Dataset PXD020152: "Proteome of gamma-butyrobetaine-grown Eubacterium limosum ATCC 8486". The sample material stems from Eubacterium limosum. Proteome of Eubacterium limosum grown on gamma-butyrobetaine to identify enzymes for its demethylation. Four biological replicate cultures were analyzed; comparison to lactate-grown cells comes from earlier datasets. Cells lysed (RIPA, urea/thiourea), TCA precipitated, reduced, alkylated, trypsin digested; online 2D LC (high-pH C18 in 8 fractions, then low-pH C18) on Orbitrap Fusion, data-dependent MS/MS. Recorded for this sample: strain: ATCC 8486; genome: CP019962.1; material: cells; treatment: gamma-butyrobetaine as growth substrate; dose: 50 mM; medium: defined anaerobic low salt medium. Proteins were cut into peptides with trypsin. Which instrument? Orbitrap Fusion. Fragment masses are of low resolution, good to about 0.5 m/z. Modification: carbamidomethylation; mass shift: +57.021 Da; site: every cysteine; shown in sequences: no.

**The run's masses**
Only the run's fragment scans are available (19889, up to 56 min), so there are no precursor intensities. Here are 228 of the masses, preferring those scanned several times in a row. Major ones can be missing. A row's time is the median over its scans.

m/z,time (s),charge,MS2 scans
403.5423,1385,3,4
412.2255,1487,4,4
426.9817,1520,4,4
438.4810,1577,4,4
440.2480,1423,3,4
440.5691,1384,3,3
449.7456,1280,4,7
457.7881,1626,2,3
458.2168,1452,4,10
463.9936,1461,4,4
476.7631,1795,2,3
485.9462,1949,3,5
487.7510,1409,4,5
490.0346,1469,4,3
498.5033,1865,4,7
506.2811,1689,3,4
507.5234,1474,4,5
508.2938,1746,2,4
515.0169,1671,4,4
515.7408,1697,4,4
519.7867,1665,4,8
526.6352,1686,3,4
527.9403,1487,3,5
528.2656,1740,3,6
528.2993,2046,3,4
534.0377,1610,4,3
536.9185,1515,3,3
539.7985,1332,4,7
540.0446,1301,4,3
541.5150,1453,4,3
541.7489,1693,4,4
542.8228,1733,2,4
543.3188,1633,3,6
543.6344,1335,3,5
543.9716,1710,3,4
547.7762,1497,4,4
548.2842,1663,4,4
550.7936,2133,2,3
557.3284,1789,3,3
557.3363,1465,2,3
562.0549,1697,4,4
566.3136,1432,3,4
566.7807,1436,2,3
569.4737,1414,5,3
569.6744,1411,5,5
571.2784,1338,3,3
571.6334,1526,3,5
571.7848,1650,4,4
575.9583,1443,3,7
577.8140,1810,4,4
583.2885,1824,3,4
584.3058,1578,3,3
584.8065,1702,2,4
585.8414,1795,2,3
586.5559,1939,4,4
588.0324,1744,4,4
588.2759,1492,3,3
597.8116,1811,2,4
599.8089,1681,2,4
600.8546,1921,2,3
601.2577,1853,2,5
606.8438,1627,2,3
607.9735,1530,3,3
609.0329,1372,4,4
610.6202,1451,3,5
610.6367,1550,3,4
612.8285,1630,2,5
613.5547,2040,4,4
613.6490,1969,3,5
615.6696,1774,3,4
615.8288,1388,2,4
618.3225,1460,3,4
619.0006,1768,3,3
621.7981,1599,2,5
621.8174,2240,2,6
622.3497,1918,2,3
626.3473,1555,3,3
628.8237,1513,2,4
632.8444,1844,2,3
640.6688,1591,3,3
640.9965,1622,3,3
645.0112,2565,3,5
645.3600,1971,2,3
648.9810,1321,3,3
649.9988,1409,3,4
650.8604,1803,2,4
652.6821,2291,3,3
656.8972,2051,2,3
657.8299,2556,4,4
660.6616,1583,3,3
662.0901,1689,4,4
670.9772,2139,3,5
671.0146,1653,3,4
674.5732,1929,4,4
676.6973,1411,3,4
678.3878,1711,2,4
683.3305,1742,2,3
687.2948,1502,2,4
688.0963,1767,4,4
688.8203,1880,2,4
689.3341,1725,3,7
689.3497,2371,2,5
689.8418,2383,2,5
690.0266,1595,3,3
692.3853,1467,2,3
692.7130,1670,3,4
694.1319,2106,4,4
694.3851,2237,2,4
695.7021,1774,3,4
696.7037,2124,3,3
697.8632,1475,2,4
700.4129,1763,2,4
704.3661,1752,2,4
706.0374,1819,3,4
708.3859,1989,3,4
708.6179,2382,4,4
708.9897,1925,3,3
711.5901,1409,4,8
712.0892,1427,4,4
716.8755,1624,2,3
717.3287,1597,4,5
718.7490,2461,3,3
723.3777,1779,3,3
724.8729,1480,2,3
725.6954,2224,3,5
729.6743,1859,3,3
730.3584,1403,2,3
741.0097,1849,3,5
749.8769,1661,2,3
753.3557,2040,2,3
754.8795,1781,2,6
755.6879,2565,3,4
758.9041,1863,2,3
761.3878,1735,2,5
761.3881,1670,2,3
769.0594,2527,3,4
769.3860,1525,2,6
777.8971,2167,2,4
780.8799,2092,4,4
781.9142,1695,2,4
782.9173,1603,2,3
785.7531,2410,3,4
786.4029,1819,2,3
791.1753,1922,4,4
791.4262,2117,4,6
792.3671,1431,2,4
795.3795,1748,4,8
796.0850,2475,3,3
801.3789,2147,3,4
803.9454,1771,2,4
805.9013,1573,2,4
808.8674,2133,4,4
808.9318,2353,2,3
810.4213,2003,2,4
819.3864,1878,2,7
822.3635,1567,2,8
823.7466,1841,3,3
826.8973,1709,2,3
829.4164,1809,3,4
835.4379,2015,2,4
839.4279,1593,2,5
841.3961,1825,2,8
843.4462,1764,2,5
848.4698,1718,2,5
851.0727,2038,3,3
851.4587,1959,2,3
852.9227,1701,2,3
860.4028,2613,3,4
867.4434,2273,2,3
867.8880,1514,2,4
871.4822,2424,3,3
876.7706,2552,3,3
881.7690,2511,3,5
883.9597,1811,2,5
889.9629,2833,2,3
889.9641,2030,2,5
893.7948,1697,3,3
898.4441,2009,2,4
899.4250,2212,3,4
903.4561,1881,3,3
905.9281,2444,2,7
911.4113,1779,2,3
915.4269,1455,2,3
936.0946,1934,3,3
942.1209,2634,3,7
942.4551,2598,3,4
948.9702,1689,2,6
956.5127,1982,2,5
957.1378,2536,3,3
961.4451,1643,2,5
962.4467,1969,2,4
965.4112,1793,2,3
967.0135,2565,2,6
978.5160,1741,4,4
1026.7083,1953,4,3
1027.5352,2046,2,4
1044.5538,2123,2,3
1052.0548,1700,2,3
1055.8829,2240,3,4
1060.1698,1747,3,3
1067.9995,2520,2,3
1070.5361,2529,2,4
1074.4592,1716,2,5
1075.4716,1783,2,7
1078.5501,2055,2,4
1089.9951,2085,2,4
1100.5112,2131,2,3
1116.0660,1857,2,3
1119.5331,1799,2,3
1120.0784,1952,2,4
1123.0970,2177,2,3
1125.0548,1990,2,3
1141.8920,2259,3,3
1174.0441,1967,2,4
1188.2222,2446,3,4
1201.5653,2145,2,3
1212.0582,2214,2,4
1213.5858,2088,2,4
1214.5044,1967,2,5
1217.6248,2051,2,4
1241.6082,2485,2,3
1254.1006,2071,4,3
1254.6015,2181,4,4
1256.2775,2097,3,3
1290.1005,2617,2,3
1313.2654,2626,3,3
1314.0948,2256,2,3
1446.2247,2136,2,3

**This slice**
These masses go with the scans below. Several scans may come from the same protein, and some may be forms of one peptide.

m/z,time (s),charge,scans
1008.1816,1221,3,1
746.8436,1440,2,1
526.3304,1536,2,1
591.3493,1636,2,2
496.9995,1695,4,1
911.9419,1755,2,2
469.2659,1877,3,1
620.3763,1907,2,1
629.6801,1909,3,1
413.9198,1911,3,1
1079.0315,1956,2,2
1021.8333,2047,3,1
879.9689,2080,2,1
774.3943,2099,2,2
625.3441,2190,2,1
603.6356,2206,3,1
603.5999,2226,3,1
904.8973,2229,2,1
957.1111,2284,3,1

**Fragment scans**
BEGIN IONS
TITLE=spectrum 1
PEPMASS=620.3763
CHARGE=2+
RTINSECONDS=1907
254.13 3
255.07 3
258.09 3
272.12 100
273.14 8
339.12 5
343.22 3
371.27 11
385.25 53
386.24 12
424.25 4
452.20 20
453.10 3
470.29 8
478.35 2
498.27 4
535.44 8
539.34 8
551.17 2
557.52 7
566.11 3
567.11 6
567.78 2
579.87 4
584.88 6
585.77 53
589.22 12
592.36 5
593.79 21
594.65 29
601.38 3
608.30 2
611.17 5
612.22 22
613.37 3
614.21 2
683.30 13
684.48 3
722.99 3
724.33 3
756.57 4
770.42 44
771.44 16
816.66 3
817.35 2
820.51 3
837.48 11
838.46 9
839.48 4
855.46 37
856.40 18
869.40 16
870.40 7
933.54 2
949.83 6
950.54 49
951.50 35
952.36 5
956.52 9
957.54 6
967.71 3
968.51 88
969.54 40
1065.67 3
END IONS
Peak labels:
mz,ion
272.12,y(2)
385.25,y(3)
498.27,y(4)
612.22,y(5)
683.30,y(6)
770.42,y(7)
869.40,y(8)
956.52,y(9)
371.27,b(4)
470.29,b(5)
855.46,b(9)
968.51,b(10)
1065.67,b(11)
254.13,y(2)-H2O
452.20,b(5)-H2O
539.34,b(6)-H2O
724.33,b(8)-H2O
837.48,b(9)-H2O
950.54,b(10)-H2O
343.22,a(4)
386.24,y(3) M+1
453.10,b(5)-H2O M+1
613.37,y(5) M+1
684.48,y(6) M+1
771.44,y(7) M+1
856.40,b(9) M+1
870.40,y(8) M+1
951.50,b(10)-H2O M+1
957.54,y(9) M+1
969.54,b(10) M+1
Rank 1: GIISVSANIIPR
Chance of being right: 99%
Source protein: 4-hydroxy-tetrahydrodipicolinate synthase (dapA, A0AAC9QUG3)

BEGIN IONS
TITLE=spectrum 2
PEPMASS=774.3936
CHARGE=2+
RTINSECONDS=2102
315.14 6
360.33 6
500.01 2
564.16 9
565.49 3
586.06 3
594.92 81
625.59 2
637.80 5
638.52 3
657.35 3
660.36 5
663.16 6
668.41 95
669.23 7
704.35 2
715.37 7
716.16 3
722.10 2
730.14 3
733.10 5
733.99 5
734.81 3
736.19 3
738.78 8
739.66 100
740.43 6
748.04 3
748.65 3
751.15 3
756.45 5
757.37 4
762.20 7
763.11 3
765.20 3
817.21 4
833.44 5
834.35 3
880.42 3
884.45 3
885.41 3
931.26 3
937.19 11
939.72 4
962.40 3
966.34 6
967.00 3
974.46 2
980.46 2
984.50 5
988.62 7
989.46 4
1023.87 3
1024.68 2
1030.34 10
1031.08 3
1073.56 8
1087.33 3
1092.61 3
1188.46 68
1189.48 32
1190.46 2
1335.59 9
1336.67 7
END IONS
Peak labels:
mz,ion
564.16,y(4)
663.16,y(5)
833.44,y(7)
962.40,y(8)
1188.46,y(10)
594.92,y(10)(2+)
1335.59,y(11)
668.41,y(11)(2+)
360.33,b(3)
715.37,b(6)
984.50,b(9)
1073.56,y(9)-H2O
834.35,y(7) M+1
1189.48,y(10) M+1
1336.67,y(11) M+1
Rank 1: VLFPEEGLVEEMR
Chance of being right: 99%
Source protein: Ornithine carbamoyltransferase (B2M23_00890, A0AAC9QR83)

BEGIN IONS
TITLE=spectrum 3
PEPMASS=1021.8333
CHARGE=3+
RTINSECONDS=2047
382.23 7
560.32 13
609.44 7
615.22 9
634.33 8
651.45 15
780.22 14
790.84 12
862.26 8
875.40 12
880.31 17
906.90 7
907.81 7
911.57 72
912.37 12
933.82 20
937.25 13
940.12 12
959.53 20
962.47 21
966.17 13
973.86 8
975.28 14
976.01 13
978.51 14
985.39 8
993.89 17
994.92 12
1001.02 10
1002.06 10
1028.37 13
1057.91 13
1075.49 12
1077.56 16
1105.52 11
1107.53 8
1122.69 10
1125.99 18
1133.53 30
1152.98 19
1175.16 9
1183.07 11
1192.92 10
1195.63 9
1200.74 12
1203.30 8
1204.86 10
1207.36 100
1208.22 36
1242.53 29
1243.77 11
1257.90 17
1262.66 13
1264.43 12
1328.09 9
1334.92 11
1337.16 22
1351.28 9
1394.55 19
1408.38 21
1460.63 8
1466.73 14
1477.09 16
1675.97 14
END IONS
Peak labels:
mz,ion
560.32,y(5)
875.40,y(8)
962.47,y(9)
1075.49,y(10)
911.57,y(17)(2+)
975.28,y(18)(2+)
1105.52,y(21)(2+)
1133.53,y(22)(2+)
1207.36,y(23)(2+)
1408.38,y(27)(2+)
651.45,b(6)
1242.53,b(12)
1152.98,b(22)(2+)
985.39,a(10)
790.84,y(14)(2+) or b(16)-H2O(2+)
Rank 1: TFDSTVFGGTTKPGSDFDQLSDVTSVNIK
Chance of being right: 99%
Source protein: Major capsid protein (B2M23_00015, A0AAC9QUS4)

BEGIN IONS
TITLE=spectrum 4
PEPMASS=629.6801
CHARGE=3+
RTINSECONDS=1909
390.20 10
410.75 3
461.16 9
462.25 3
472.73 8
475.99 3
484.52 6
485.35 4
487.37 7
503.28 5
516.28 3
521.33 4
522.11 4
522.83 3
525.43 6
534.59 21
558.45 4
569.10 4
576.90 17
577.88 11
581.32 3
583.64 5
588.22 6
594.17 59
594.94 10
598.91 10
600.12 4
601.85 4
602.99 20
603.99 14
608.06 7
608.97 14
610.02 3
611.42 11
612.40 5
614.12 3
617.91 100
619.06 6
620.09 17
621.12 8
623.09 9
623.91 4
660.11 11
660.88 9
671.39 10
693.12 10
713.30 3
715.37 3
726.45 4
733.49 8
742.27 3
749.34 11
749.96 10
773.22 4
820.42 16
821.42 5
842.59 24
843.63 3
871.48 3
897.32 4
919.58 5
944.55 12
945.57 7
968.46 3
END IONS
Peak labels:
mz,ion
390.20,y(3)
503.28,y(4)
733.49,y(6)
820.42,y(7)
919.58,y(8)
608.97,y(11)(2+)
558.45,b(6)
671.39,b(7)
968.46,b(10)
534.59,b(11)(2+)
693.12,b(14)(2+)
749.34,b(15)(2+)
842.59,b(16)(2+)
715.37,y(6)-H2O
821.42,y(7) M+1
Rank 1: KTTGVALPEAVSTEIWGK
Chance of being right: 99%
Source protein: Major capsid protein (B2M23_00015, A0AAC9QUS4)

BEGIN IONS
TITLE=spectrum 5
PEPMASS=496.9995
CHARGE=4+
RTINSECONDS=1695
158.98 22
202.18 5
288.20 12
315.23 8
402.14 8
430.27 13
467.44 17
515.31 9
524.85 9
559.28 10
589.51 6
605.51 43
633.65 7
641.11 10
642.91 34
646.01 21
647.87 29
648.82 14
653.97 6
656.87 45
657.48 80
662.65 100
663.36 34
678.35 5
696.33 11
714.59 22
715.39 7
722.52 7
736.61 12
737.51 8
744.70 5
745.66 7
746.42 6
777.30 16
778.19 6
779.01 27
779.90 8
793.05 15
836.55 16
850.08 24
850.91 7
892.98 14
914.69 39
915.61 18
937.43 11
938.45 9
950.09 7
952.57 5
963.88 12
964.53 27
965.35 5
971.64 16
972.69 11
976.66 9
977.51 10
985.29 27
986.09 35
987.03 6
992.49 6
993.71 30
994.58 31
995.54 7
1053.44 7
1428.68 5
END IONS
Peak labels: none
Rank 1: no peptide assigned

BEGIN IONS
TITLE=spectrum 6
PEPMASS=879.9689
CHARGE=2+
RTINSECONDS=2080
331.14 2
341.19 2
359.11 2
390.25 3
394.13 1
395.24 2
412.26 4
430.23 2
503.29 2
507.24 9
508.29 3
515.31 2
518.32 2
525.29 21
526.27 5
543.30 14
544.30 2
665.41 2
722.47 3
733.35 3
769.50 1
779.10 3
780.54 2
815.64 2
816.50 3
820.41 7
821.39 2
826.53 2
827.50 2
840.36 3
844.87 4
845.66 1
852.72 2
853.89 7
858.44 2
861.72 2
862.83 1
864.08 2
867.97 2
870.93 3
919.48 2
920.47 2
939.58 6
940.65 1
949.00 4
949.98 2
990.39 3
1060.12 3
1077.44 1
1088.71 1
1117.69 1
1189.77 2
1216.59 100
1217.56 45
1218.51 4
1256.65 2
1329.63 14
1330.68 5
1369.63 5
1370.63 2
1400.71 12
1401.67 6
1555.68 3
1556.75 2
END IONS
Compared with scan 4, this peptide measures about 128.10 Da lighter. Shared peaks include scan 4's y(3), y(4), y(6), y(7) and y(8). Shifted by that mass: that scan's b(6) to 430.23 (b(5) here), b(7) to 543.30 (b(6) here), b(10) to 840.36 (b(9) here).
Peak labels:
mz,ion
390.25,y(3)
503.29,y(4)
733.35,y(6)
820.41,y(7)
919.48,y(8)
990.39,y(9)
1216.59,y(11)
1329.63,y(12)
1400.71,y(13)
779.10,y(15)(2+)
430.23,b(5)
543.30,b(6)
840.36,b(9)
939.58,b(10)
1256.65,b(13)
1369.63,b(14)
1555.68,b(15)
412.26,b(5)-H2O
525.29,b(6)-H2O
515.31,a(6)
870.93,precursor-H2O(2+)
526.27,b(6)-H2O M+1
544.30,b(6) M+1
821.39,y(7) M+1
940.65,b(10) M+1
1217.56,y(11) M+1
1330.68,y(12) M+1
1370.63,b(14) M+1
1401.67,y(13) M+1
Rank 1: TTGVALPEAVSTEIWGK
Chance of being right: 99%
Source protein: Major capsid protein (B2M23_00015, A0AAC9QUS4)

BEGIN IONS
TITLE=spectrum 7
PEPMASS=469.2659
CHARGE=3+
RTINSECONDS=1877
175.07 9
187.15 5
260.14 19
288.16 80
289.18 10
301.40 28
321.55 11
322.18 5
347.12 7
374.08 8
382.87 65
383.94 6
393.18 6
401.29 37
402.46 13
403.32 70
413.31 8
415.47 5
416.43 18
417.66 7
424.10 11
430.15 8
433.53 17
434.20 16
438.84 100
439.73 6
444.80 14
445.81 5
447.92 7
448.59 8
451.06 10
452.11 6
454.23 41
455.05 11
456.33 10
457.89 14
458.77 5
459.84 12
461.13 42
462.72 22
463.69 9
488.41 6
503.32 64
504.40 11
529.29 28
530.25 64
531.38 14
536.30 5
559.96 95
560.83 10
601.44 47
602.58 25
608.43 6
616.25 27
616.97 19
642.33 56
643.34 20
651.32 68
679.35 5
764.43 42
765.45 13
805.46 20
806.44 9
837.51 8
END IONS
Peak labels:
mz,ion
175.07,y(1)
288.16,y(2)
401.29,y(3)
530.25,y(4)
601.44,y(5)
301.40,y(5)(2+)
764.43,y(6)
382.87,y(6)(2+)
529.29,b(5)
642.33,b(6)
321.55,b(6)(2+)
805.46,b(7)
403.32,b(7)(2+)
438.84,b(8)(2+)
503.32,b(9)(2+)
559.96,b(10)(2+)
616.25,b(11)(2+) or y(11)-H2O(2+)
402.46,y(3) M+1
531.38,y(4) M+1
643.34,b(6) M+1
765.45,y(6) M+1
806.44,b(7) M+1
Rank 1: RDVSALYAELIR
Chance of being right: 99%
Source protein: Major capsid protein (B2M23_00015, A0AAC9QUS4)

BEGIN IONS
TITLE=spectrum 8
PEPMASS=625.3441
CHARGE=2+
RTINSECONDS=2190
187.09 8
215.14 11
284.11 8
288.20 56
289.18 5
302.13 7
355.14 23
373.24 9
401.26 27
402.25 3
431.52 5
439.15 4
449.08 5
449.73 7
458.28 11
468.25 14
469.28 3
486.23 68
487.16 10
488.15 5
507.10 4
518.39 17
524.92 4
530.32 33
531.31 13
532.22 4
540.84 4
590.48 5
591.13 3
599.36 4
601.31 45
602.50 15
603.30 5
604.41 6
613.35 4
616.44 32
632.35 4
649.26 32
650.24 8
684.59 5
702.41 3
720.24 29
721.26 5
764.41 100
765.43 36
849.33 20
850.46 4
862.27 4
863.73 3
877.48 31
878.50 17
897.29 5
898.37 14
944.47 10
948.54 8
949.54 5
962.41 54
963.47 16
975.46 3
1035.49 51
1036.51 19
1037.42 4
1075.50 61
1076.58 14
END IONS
Relative to scan 7, the neutral mass is about 156.10 Da lighter. Shared peaks include scan 7's y(2), y(3), y(4), y(5) and y(6). Shifted by that mass: scan 7's b(5) to 373.24 (b(4) here), b(6) to 486.23 (b(5) here), b(7) to 649.26 (b(6) here).
Peak labels:
mz,ion
288.20,y(2)
401.26,y(3)
530.32,y(4)
601.31,y(5)
764.41,y(6)
877.48,y(7)
948.54,y(8)
1035.49,y(9)
518.39,y(9)(2+)
215.14,b(2)
302.13,b(3)
373.24,b(4)
486.23,b(5)
649.26,b(6)
720.24,b(7)
849.33,b(8)
962.41,b(9)
1075.50,b(10)
284.11,b(3)-H2O
355.14,b(4)-H2O
468.25,b(5)-H2O
702.41,b(7)-H2O
944.47,b(9)-H2O
187.09,a(2)
616.44,precursor-H2O(2+)
402.25,y(3) M+1
469.28,b(5)-H2O M+1
487.16,b(5) M+1
531.31,y(4) M+1
602.50,y(5) M+1
650.24,b(6) M+1
721.26,b(7) M+1
765.43,y(6) M+1
850.46,b(8) M+1
878.50,y(7) M+1
949.54,y(8) M+1
963.47,b(9) M+1
1036.51,y(9) M+1
1076.58,b(10) M+1
Rank 1: DVSALYAELIR
Chance of being right: 99%
Source protein: Major capsid protein (B2M23_00015, A0AAC9QUS4)

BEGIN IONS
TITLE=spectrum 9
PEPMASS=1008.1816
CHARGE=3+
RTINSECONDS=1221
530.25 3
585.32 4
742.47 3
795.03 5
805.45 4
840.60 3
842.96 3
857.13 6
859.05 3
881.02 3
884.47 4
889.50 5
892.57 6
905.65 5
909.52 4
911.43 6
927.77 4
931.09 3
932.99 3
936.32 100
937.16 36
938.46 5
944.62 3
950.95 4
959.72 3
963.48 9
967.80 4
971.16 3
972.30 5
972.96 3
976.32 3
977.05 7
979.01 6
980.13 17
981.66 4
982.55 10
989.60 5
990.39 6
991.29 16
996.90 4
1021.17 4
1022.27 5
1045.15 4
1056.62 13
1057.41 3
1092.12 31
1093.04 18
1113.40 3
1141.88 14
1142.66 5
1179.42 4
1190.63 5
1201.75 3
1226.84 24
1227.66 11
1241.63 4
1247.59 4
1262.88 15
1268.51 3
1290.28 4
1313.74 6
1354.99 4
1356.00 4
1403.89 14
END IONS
Peak labels:
mz,ion
530.25,y(5)
991.29,y(10)
842.96,y(17)(2+)
892.57,y(18)(2+)
963.48,y(20)(2+)
1021.17,y(21)(2+)
1056.62,y(22)(2+)
1092.12,y(23)(2+)
1141.88,y(24)(2+)
1226.84,y(26)(2+)
1403.89,y(29)(2+)
936.32,y(29)(3+)
911.43,b(9)
982.55,b(10)
1045.15,b(22)(2+)
1190.63,b(25)(2+)
Rank 1: TDPWAGLVAADAAVSAEGHVIGGYAISPQAK
Chance of being right: 99%
Source protein: Major capsid protein (B2M23_00015, A0AAC9QUS4)

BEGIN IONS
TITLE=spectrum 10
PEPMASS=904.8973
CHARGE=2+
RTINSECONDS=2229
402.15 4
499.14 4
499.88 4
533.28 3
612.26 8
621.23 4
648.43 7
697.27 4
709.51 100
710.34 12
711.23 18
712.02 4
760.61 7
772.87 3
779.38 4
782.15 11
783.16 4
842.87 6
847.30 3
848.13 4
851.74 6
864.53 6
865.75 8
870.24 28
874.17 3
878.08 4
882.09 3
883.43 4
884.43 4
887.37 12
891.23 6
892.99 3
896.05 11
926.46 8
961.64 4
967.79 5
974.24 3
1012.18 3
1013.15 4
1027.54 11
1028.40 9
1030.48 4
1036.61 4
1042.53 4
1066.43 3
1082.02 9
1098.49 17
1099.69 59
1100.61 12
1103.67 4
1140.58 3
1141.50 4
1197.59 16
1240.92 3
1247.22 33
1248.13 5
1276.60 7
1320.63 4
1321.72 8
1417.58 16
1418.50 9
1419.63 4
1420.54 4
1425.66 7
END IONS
Peak labels:
mz,ion
533.28,y(5)
648.43,y(6)
779.38,y(7)
926.46,y(8)
1027.54,y(9)
1098.49,y(10)
1197.59,y(11)
1425.66,y(13)
782.15,y(14)(2+)
499.14,b(4)
612.26,b(5)
711.23,b(6)
883.43,b(8)
1030.48,b(9)
1276.60,b(11)
896.05,precursor-H2O(2+)
1028.40,y(9) M+1
Rank 1: DMHDLVATFMDGDVDK
Chance of being right: 99%
Source protein: 4-hydroxy-tetrahydrodipicolinate synthase (dapA, A0AAC9QUG3)

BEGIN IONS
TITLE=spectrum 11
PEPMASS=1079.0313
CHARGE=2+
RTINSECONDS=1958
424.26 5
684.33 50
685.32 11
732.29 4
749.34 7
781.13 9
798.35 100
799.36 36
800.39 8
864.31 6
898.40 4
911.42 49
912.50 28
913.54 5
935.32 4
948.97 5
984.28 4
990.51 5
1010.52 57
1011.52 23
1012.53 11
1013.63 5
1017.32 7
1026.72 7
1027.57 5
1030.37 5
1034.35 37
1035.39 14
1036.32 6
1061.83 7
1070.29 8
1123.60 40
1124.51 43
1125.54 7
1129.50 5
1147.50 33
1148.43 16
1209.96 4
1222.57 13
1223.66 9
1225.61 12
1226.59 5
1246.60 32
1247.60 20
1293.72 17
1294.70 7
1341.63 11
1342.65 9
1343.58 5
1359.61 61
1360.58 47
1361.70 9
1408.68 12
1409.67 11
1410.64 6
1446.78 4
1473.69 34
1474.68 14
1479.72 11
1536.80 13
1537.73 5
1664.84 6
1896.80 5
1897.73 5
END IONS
Peak labels:
mz,ion
424.26,y(3)
684.33,y(5)
798.35,y(6)
911.42,y(7)
1010.52,y(8)
1123.60,y(9)
1222.57,y(10)
1293.72,y(11)
1408.68,y(12)
1479.72,y(13)
1536.80,y(14)
1664.84,y(15)
749.34,b(7)
864.31,b(8)
935.32,b(9)
1034.35,b(10)
1147.50,b(11)
1246.60,b(12)
1359.61,b(13)
1473.69,b(14)
1896.80,b(17)
732.29,b(7)-NH3
1017.32,b(10)-NH3
1129.50,b(11)-H2O
1341.63,b(13)-H2O
1070.29,precursor-H2O(2+)
685.32,y(5) M+1
799.36,y(6) M+1
912.50,y(7) M+1
1011.52,y(8) M+1
1035.39,b(10) M+1
1148.43,b(11) M+1
1223.66,y(10) M+1
1247.60,b(12) M+1
1294.70,y(11) M+1
1360.58,b(13) M+1
1409.67,y(12) M+1
1474.68,b(14) M+1
1537.73,y(14) M+1
1897.73,b(17) M+1
Rank 1: YAEEQGADAVLVINPYYNK
Chance of being right: 99%
Source protein: 4-hydroxy-tetrahydrodipicolinate synthase (dapA, A0AAC9QUG3)

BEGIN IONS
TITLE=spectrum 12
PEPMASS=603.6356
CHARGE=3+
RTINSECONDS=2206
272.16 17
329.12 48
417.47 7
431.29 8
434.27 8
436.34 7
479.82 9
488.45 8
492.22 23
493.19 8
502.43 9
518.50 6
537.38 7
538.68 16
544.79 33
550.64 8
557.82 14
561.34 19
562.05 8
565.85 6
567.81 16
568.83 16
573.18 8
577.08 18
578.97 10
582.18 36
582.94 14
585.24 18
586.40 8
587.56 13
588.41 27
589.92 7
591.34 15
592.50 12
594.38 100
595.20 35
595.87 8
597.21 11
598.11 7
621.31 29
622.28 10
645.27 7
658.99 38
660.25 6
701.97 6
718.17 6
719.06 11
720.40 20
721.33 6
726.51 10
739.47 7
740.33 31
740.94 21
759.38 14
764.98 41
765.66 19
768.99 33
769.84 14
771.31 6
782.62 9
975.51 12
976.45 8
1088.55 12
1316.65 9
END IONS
Peak labels:
mz,ion
272.16,y(2)
329.12,y(3)
492.22,y(4)
621.31,y(5)
720.40,y(6)
417.47,y(7)(2+)
759.38,b(8)
975.51,b(10)
488.45,b(10)(2+)
1088.55,b(11)
544.79,b(11)(2+)
594.38,b(12)(2+)
1316.65,b(13)
658.99,b(13)(2+)
740.33,b(14)(2+)
768.99,b(15)(2+)
585.24,b(12)-H2O(2+)
660.25,a(7)
493.19,y(4) M+1
622.28,y(5) M+1
721.33,y(6) M+1
976.45,b(10) M+1
Rank 1: SPGFEGIASELVEYGPR as its M+1 isotope
Chance of being right: 99%
Source protein: Chromosome partition protein Smc (smc, A0AAC9W3G9)

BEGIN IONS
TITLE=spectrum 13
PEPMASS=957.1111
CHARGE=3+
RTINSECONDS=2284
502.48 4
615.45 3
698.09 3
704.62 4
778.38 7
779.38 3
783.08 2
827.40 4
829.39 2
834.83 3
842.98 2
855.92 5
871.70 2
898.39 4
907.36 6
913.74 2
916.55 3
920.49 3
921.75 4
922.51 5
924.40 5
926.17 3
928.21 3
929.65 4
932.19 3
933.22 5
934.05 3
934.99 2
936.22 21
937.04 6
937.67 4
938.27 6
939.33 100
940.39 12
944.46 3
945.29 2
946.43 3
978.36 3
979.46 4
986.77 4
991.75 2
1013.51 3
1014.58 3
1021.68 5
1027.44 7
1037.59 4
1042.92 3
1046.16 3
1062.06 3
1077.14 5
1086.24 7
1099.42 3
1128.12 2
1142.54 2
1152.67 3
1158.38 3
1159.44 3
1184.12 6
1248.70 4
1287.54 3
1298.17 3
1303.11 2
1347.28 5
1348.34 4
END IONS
Peak labels:
mz,ion
778.38,y(6)
907.36,y(7)
855.92,y(15)(2+)
1142.54,y(20)(2+)
827.40,b(8)
898.39,b(9)
1027.44,b(10)
1287.54,b(12)
779.38,y(6) M+1
Rank 1: EAELAALEAEMEQDDTGSAEYIEVVR as its M+1 isotope
Chance of being right: 90%
Source protein: Chromosome partition protein Smc (smc, A0AAC9W3G9)

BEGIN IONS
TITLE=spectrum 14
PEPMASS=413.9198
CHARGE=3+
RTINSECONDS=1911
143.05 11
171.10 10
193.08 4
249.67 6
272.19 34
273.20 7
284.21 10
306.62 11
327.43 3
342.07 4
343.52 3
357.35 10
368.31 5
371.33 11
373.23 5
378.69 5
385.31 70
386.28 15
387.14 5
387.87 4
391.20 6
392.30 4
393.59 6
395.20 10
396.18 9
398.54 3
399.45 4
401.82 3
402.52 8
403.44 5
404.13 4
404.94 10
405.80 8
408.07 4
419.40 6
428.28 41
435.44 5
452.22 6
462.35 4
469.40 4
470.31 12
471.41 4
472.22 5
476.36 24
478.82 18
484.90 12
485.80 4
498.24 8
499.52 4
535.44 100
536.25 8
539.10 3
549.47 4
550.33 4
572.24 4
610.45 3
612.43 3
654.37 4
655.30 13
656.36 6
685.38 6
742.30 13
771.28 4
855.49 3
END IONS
Same neutral mass as scan 1, at another charge and at about the same time. Recurring here: that scan's b(4), b(5), b(9), y(2), y(3), y(4) and y(5).
Peak labels:
mz,ion
272.19,y(2)
385.31,y(3)
498.24,y(4)
612.43,y(5)
435.44,y(8)(2+)
478.82,y(9)(2+)
535.44,y(10)(2+)
171.10,b(2)
284.21,b(3)
371.33,b(4)
470.31,b(5)
742.30,b(8)
855.49,b(9)
428.28,b(9)(2+)
484.90,b(10)(2+)
143.05,a(2)
386.28,y(3) M+1
471.41,b(5) M+1
Rank 1: GIISVSANIIPR
Chance of being right: 99%
Source protein: 4-hydroxy-tetrahydrodipicolinate synthase (dapA, A0AAC9QUG3)

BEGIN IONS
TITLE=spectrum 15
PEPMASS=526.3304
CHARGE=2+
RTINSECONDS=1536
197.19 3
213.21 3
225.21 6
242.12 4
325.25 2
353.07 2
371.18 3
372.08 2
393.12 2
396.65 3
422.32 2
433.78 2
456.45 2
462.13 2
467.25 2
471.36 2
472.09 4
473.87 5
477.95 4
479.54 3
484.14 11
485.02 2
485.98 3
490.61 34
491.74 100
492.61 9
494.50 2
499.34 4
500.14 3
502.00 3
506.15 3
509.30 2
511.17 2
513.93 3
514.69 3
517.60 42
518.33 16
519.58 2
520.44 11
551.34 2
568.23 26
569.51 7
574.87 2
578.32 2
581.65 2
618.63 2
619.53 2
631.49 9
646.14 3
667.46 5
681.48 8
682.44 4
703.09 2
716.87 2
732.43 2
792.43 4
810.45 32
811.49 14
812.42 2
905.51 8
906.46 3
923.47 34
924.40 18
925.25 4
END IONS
Peak labels:
mz,ion
471.36,y(5)
568.23,y(6)
681.48,y(7)
810.45,y(8)
923.47,y(9)
371.18,b(3)
484.14,b(4)
905.51,b(9)
225.21,b(2)-NH3
467.25,b(4)-NH3
517.60,precursor-H2O(2+)
485.02,b(4) M+1
682.44,y(7) M+1
811.49,y(8) M+1
924.40,y(9) M+1
Rank 1: KIELPGPGIK
Chance of being right: 99%
Source protein: Major capsid protein (B2M23_00015, A0AAC9QUS4)

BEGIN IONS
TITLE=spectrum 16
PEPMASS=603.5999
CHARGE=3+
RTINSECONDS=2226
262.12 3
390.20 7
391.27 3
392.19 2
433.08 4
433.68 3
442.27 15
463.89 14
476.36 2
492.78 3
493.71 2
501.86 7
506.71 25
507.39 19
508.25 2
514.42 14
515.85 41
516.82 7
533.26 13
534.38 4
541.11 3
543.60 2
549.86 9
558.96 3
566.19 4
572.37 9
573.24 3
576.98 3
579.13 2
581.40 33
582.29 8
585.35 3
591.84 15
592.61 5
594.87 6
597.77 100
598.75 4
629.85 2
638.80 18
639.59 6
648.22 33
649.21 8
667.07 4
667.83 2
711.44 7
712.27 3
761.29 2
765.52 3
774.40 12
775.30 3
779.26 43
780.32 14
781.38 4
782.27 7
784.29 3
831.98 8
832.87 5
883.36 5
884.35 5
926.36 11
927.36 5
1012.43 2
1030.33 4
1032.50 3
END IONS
Same neutral mass as scan 10, at another charge and at about the same time. The peaks in common include that scan's b(8), b(9), y(5), y(6), y(7) and y(8).
Peak labels:
mz,ion
262.12,y(2)
533.26,y(5)
648.22,y(6)
779.26,y(7)
926.36,y(8)
463.89,y(8)(2+)
514.42,y(9)(2+)
549.86,y(10)(2+)
782.27,b(7)
883.36,b(8)
442.27,b(8)(2+)
1030.33,b(9)
515.85,b(9)(2+)
581.40,b(10)(2+)
638.80,b(11)(2+)
774.40,b(14)(2+)
831.98,b(15)(2+)
761.29,y(7)-H2O
1012.43,b(9)-H2O
506.71,b(9)-H2O(2+)
572.37,b(10)-H2O(2+)
597.77,precursor-H2O(3+)
534.38,y(5) M+1
649.21,y(6) M+1
780.32,y(7) M+1
927.36,y(8) M+1
Rank 1: DMHDLVATFMDGDVDK
Chance of being right: 99%
Source protein: 4-hydroxy-tetrahydrodipicolinate synthase (dapA, A0AAC9QUG3)

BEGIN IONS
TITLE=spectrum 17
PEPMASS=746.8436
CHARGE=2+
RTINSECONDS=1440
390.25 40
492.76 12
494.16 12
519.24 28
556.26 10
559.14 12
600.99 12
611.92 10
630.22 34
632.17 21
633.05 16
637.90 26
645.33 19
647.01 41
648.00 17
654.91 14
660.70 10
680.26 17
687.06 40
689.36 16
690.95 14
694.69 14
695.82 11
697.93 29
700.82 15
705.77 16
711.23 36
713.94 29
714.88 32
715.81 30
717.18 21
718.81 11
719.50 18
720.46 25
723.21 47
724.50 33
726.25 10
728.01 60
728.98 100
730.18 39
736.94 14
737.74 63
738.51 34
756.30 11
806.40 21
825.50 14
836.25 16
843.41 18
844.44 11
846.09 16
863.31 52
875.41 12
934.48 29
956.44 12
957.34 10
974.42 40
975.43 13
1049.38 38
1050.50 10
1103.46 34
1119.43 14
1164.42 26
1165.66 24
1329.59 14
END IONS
Peak labels:
mz,ion
390.25,y(3)
519.24,y(4)
632.17,y(5)
719.50,y(6)
806.40,y(7)
863.31,y(8)
934.48,y(9)
1049.38,y(10)
1164.42,y(11)
647.01,y(12)(2+)
559.14,b(5)
630.22,b(6)
687.06,b(7)
974.42,b(10)
1103.46,b(11)
756.30,b(8)-H2O
843.41,b(9)-H2O
956.44,b(10)-H2O
1329.59,b(13)-NH3
737.74,precursor-H2O(2+)
844.44,b(9)-H2O M+1
975.43,b(10) M+1
1050.50,y(10) M+1
Rank 1: SLQDDAGSSLENEK
Chance of being right: 99%
Source protein: Chromosome partition protein Smc (smc, A0AAC9W3G9)

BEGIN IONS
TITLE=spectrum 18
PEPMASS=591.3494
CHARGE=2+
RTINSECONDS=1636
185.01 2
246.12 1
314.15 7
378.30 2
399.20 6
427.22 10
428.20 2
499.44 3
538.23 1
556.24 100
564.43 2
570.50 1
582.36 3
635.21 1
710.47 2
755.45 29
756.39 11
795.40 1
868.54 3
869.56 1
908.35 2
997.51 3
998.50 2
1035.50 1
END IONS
Peak labels:
mz,ion
246.12,y(2)
755.45,y(7)
378.30,y(7)(2+)
868.54,y(8)
997.51,y(9)
499.44,y(9)(2+)
314.15,b(3)
427.22,b(4)
1035.50,b(10)
399.20,a(4)
908.35,a(9)
582.36,precursor-H2O(2+)
756.39,y(7) M+1
869.56,y(8) M+1
998.50,y(9) M+1
Rank 1: LAEIPNVQAVK
Chance of being right: 99%
Source protein: 4-hydroxy-tetrahydrodipicolinate synthase (dapA, A0AAC9QUG3)

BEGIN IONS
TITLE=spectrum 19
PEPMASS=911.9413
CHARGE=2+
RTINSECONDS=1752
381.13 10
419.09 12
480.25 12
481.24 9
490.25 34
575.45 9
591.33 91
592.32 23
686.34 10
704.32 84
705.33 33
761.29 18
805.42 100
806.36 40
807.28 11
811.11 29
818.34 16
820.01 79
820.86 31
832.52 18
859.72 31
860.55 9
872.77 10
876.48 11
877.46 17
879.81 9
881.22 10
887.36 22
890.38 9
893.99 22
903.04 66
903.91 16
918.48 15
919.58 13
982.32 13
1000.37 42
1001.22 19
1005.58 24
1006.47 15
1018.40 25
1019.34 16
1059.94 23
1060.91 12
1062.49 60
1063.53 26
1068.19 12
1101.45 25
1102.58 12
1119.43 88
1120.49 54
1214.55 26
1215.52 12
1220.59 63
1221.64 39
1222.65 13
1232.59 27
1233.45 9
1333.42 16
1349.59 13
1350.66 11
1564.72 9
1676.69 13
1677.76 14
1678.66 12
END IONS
Peak labels:
mz,ion
490.25,y(4)
591.33,y(5)
805.42,y(7)
918.48,y(8)
1005.58,y(9)
1062.49,y(10)
1220.59,y(12)
1349.59,y(13)
820.01,y(15)(2+)
876.48,y(16)(2+)
761.29,b(7)
818.34,b(8)
1018.40,b(10)
1232.59,b(12)
1676.69,b(16)
887.36,b(9)-H2O
1000.37,b(10)-H2O
1101.45,b(11)-H2O
1214.55,b(12)-H2O
686.34,y(6)-H2O or b(6)-H2O
704.32,y(6) or b(6)
1119.43,b(11) or y(11)
903.04,precursor-H2O(2+)
592.32,y(5) M+1
806.36,y(7) M+1
1001.22,b(10)-H2O M+1
1006.47,y(9) M+1
1019.34,b(10) M+1
1063.53,y(10) M+1
1215.52,b(12)-H2O M+1
1221.64,y(12) M+1
1233.45,b(12) M+1
1350.66,y(13) M+1
1677.76,b(16) M+1
Rank 1: AICEETGGSITLTDDIK
Chance of being right: 99%
Source protein: Ornithine carbamoyltransferase (B2M23_00890, A0AAC9QR83)

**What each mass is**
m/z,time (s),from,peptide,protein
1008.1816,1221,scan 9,TDPWAGLVAADAAVSAEGHVIGGYAISPQAK,Major capsid protein (A0AAC9QUS4)
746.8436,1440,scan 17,SLQDDAGSSLENEK,smc
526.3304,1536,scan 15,KIELPGPGIK,Major capsid protein (A0AAC9QUS4)
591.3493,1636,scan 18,LAEIPNVQAVK,dapA
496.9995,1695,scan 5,unlabelled,-
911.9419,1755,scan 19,AICEETGGSITLTDDIK,Ornithine carbamoyltransferase (A0AAC9QR83)
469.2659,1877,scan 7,RDVSALYAELIR,Major capsid protein (A0AAC9QUS4)
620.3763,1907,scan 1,GIISVSANIIPR,dapA
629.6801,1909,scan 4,KTTGVALPEAVSTEIWGK,Major capsid protein (A0AAC9QUS4)
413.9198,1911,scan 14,GIISVSANIIPR,dapA
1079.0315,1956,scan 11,YAEEQGADAVLVINPYYNK,dapA
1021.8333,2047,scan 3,TFDSTVFGGTTKPGSDFDQLSDVTSVNIK,Major capsid protein (A0AAC9QUS4)
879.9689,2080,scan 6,TTGVALPEAVSTEIWGK,Major capsid protein (A0AAC9QUS4)
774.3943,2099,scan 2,VLFPEEGLVEEMR,Ornithine carbamoyltransferase (A0AAC9QR83)
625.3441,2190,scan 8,DVSALYAELIR,Major capsid protein (A0AAC9QUS4)
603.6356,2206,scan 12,SPGFEGIASELVEYGPR as its M+1 isotope,smc
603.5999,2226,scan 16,DMHDLVATFMDGDVDK,dapA
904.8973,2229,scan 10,DMHDLVATFMDGDVDK,dapA
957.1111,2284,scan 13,EAELAALEAEMEQDDTGSAEYIEVVR as its M+1 isotope,smc

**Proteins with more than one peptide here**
- Scans 1, 10, 11, 14, 16 and 18: 4 peptides of 4-hydroxy-tetrahydrodipicolinate synthase (dapA, A0AAC9QUG3). These scans cover residues 93-111, 153-163 and 203-230 of its 293 residues.
- Scans 2 and 19: 2 peptides of Ornithine carbamoyltransferase (B2M23_00890, A0AAC9QR83). These scans cover residues 188-217 of its 341 residues.
- Scans 3, 4, 6, 7, 8, 9 and 15: 7 peptides of Major capsid protein (B2M23_00015, A0AAC9QUS4). These scans cover residues 8-25, 38-47, 95-106 and 115-174 of its 292 residues.
- Scans 12, 13 and 17: 3 peptides of Chromosome partition protein Smc (smc, A0AAC9W3G9). These scans cover residues 603-619, 758-771 and 781-806 of its 1192 residues.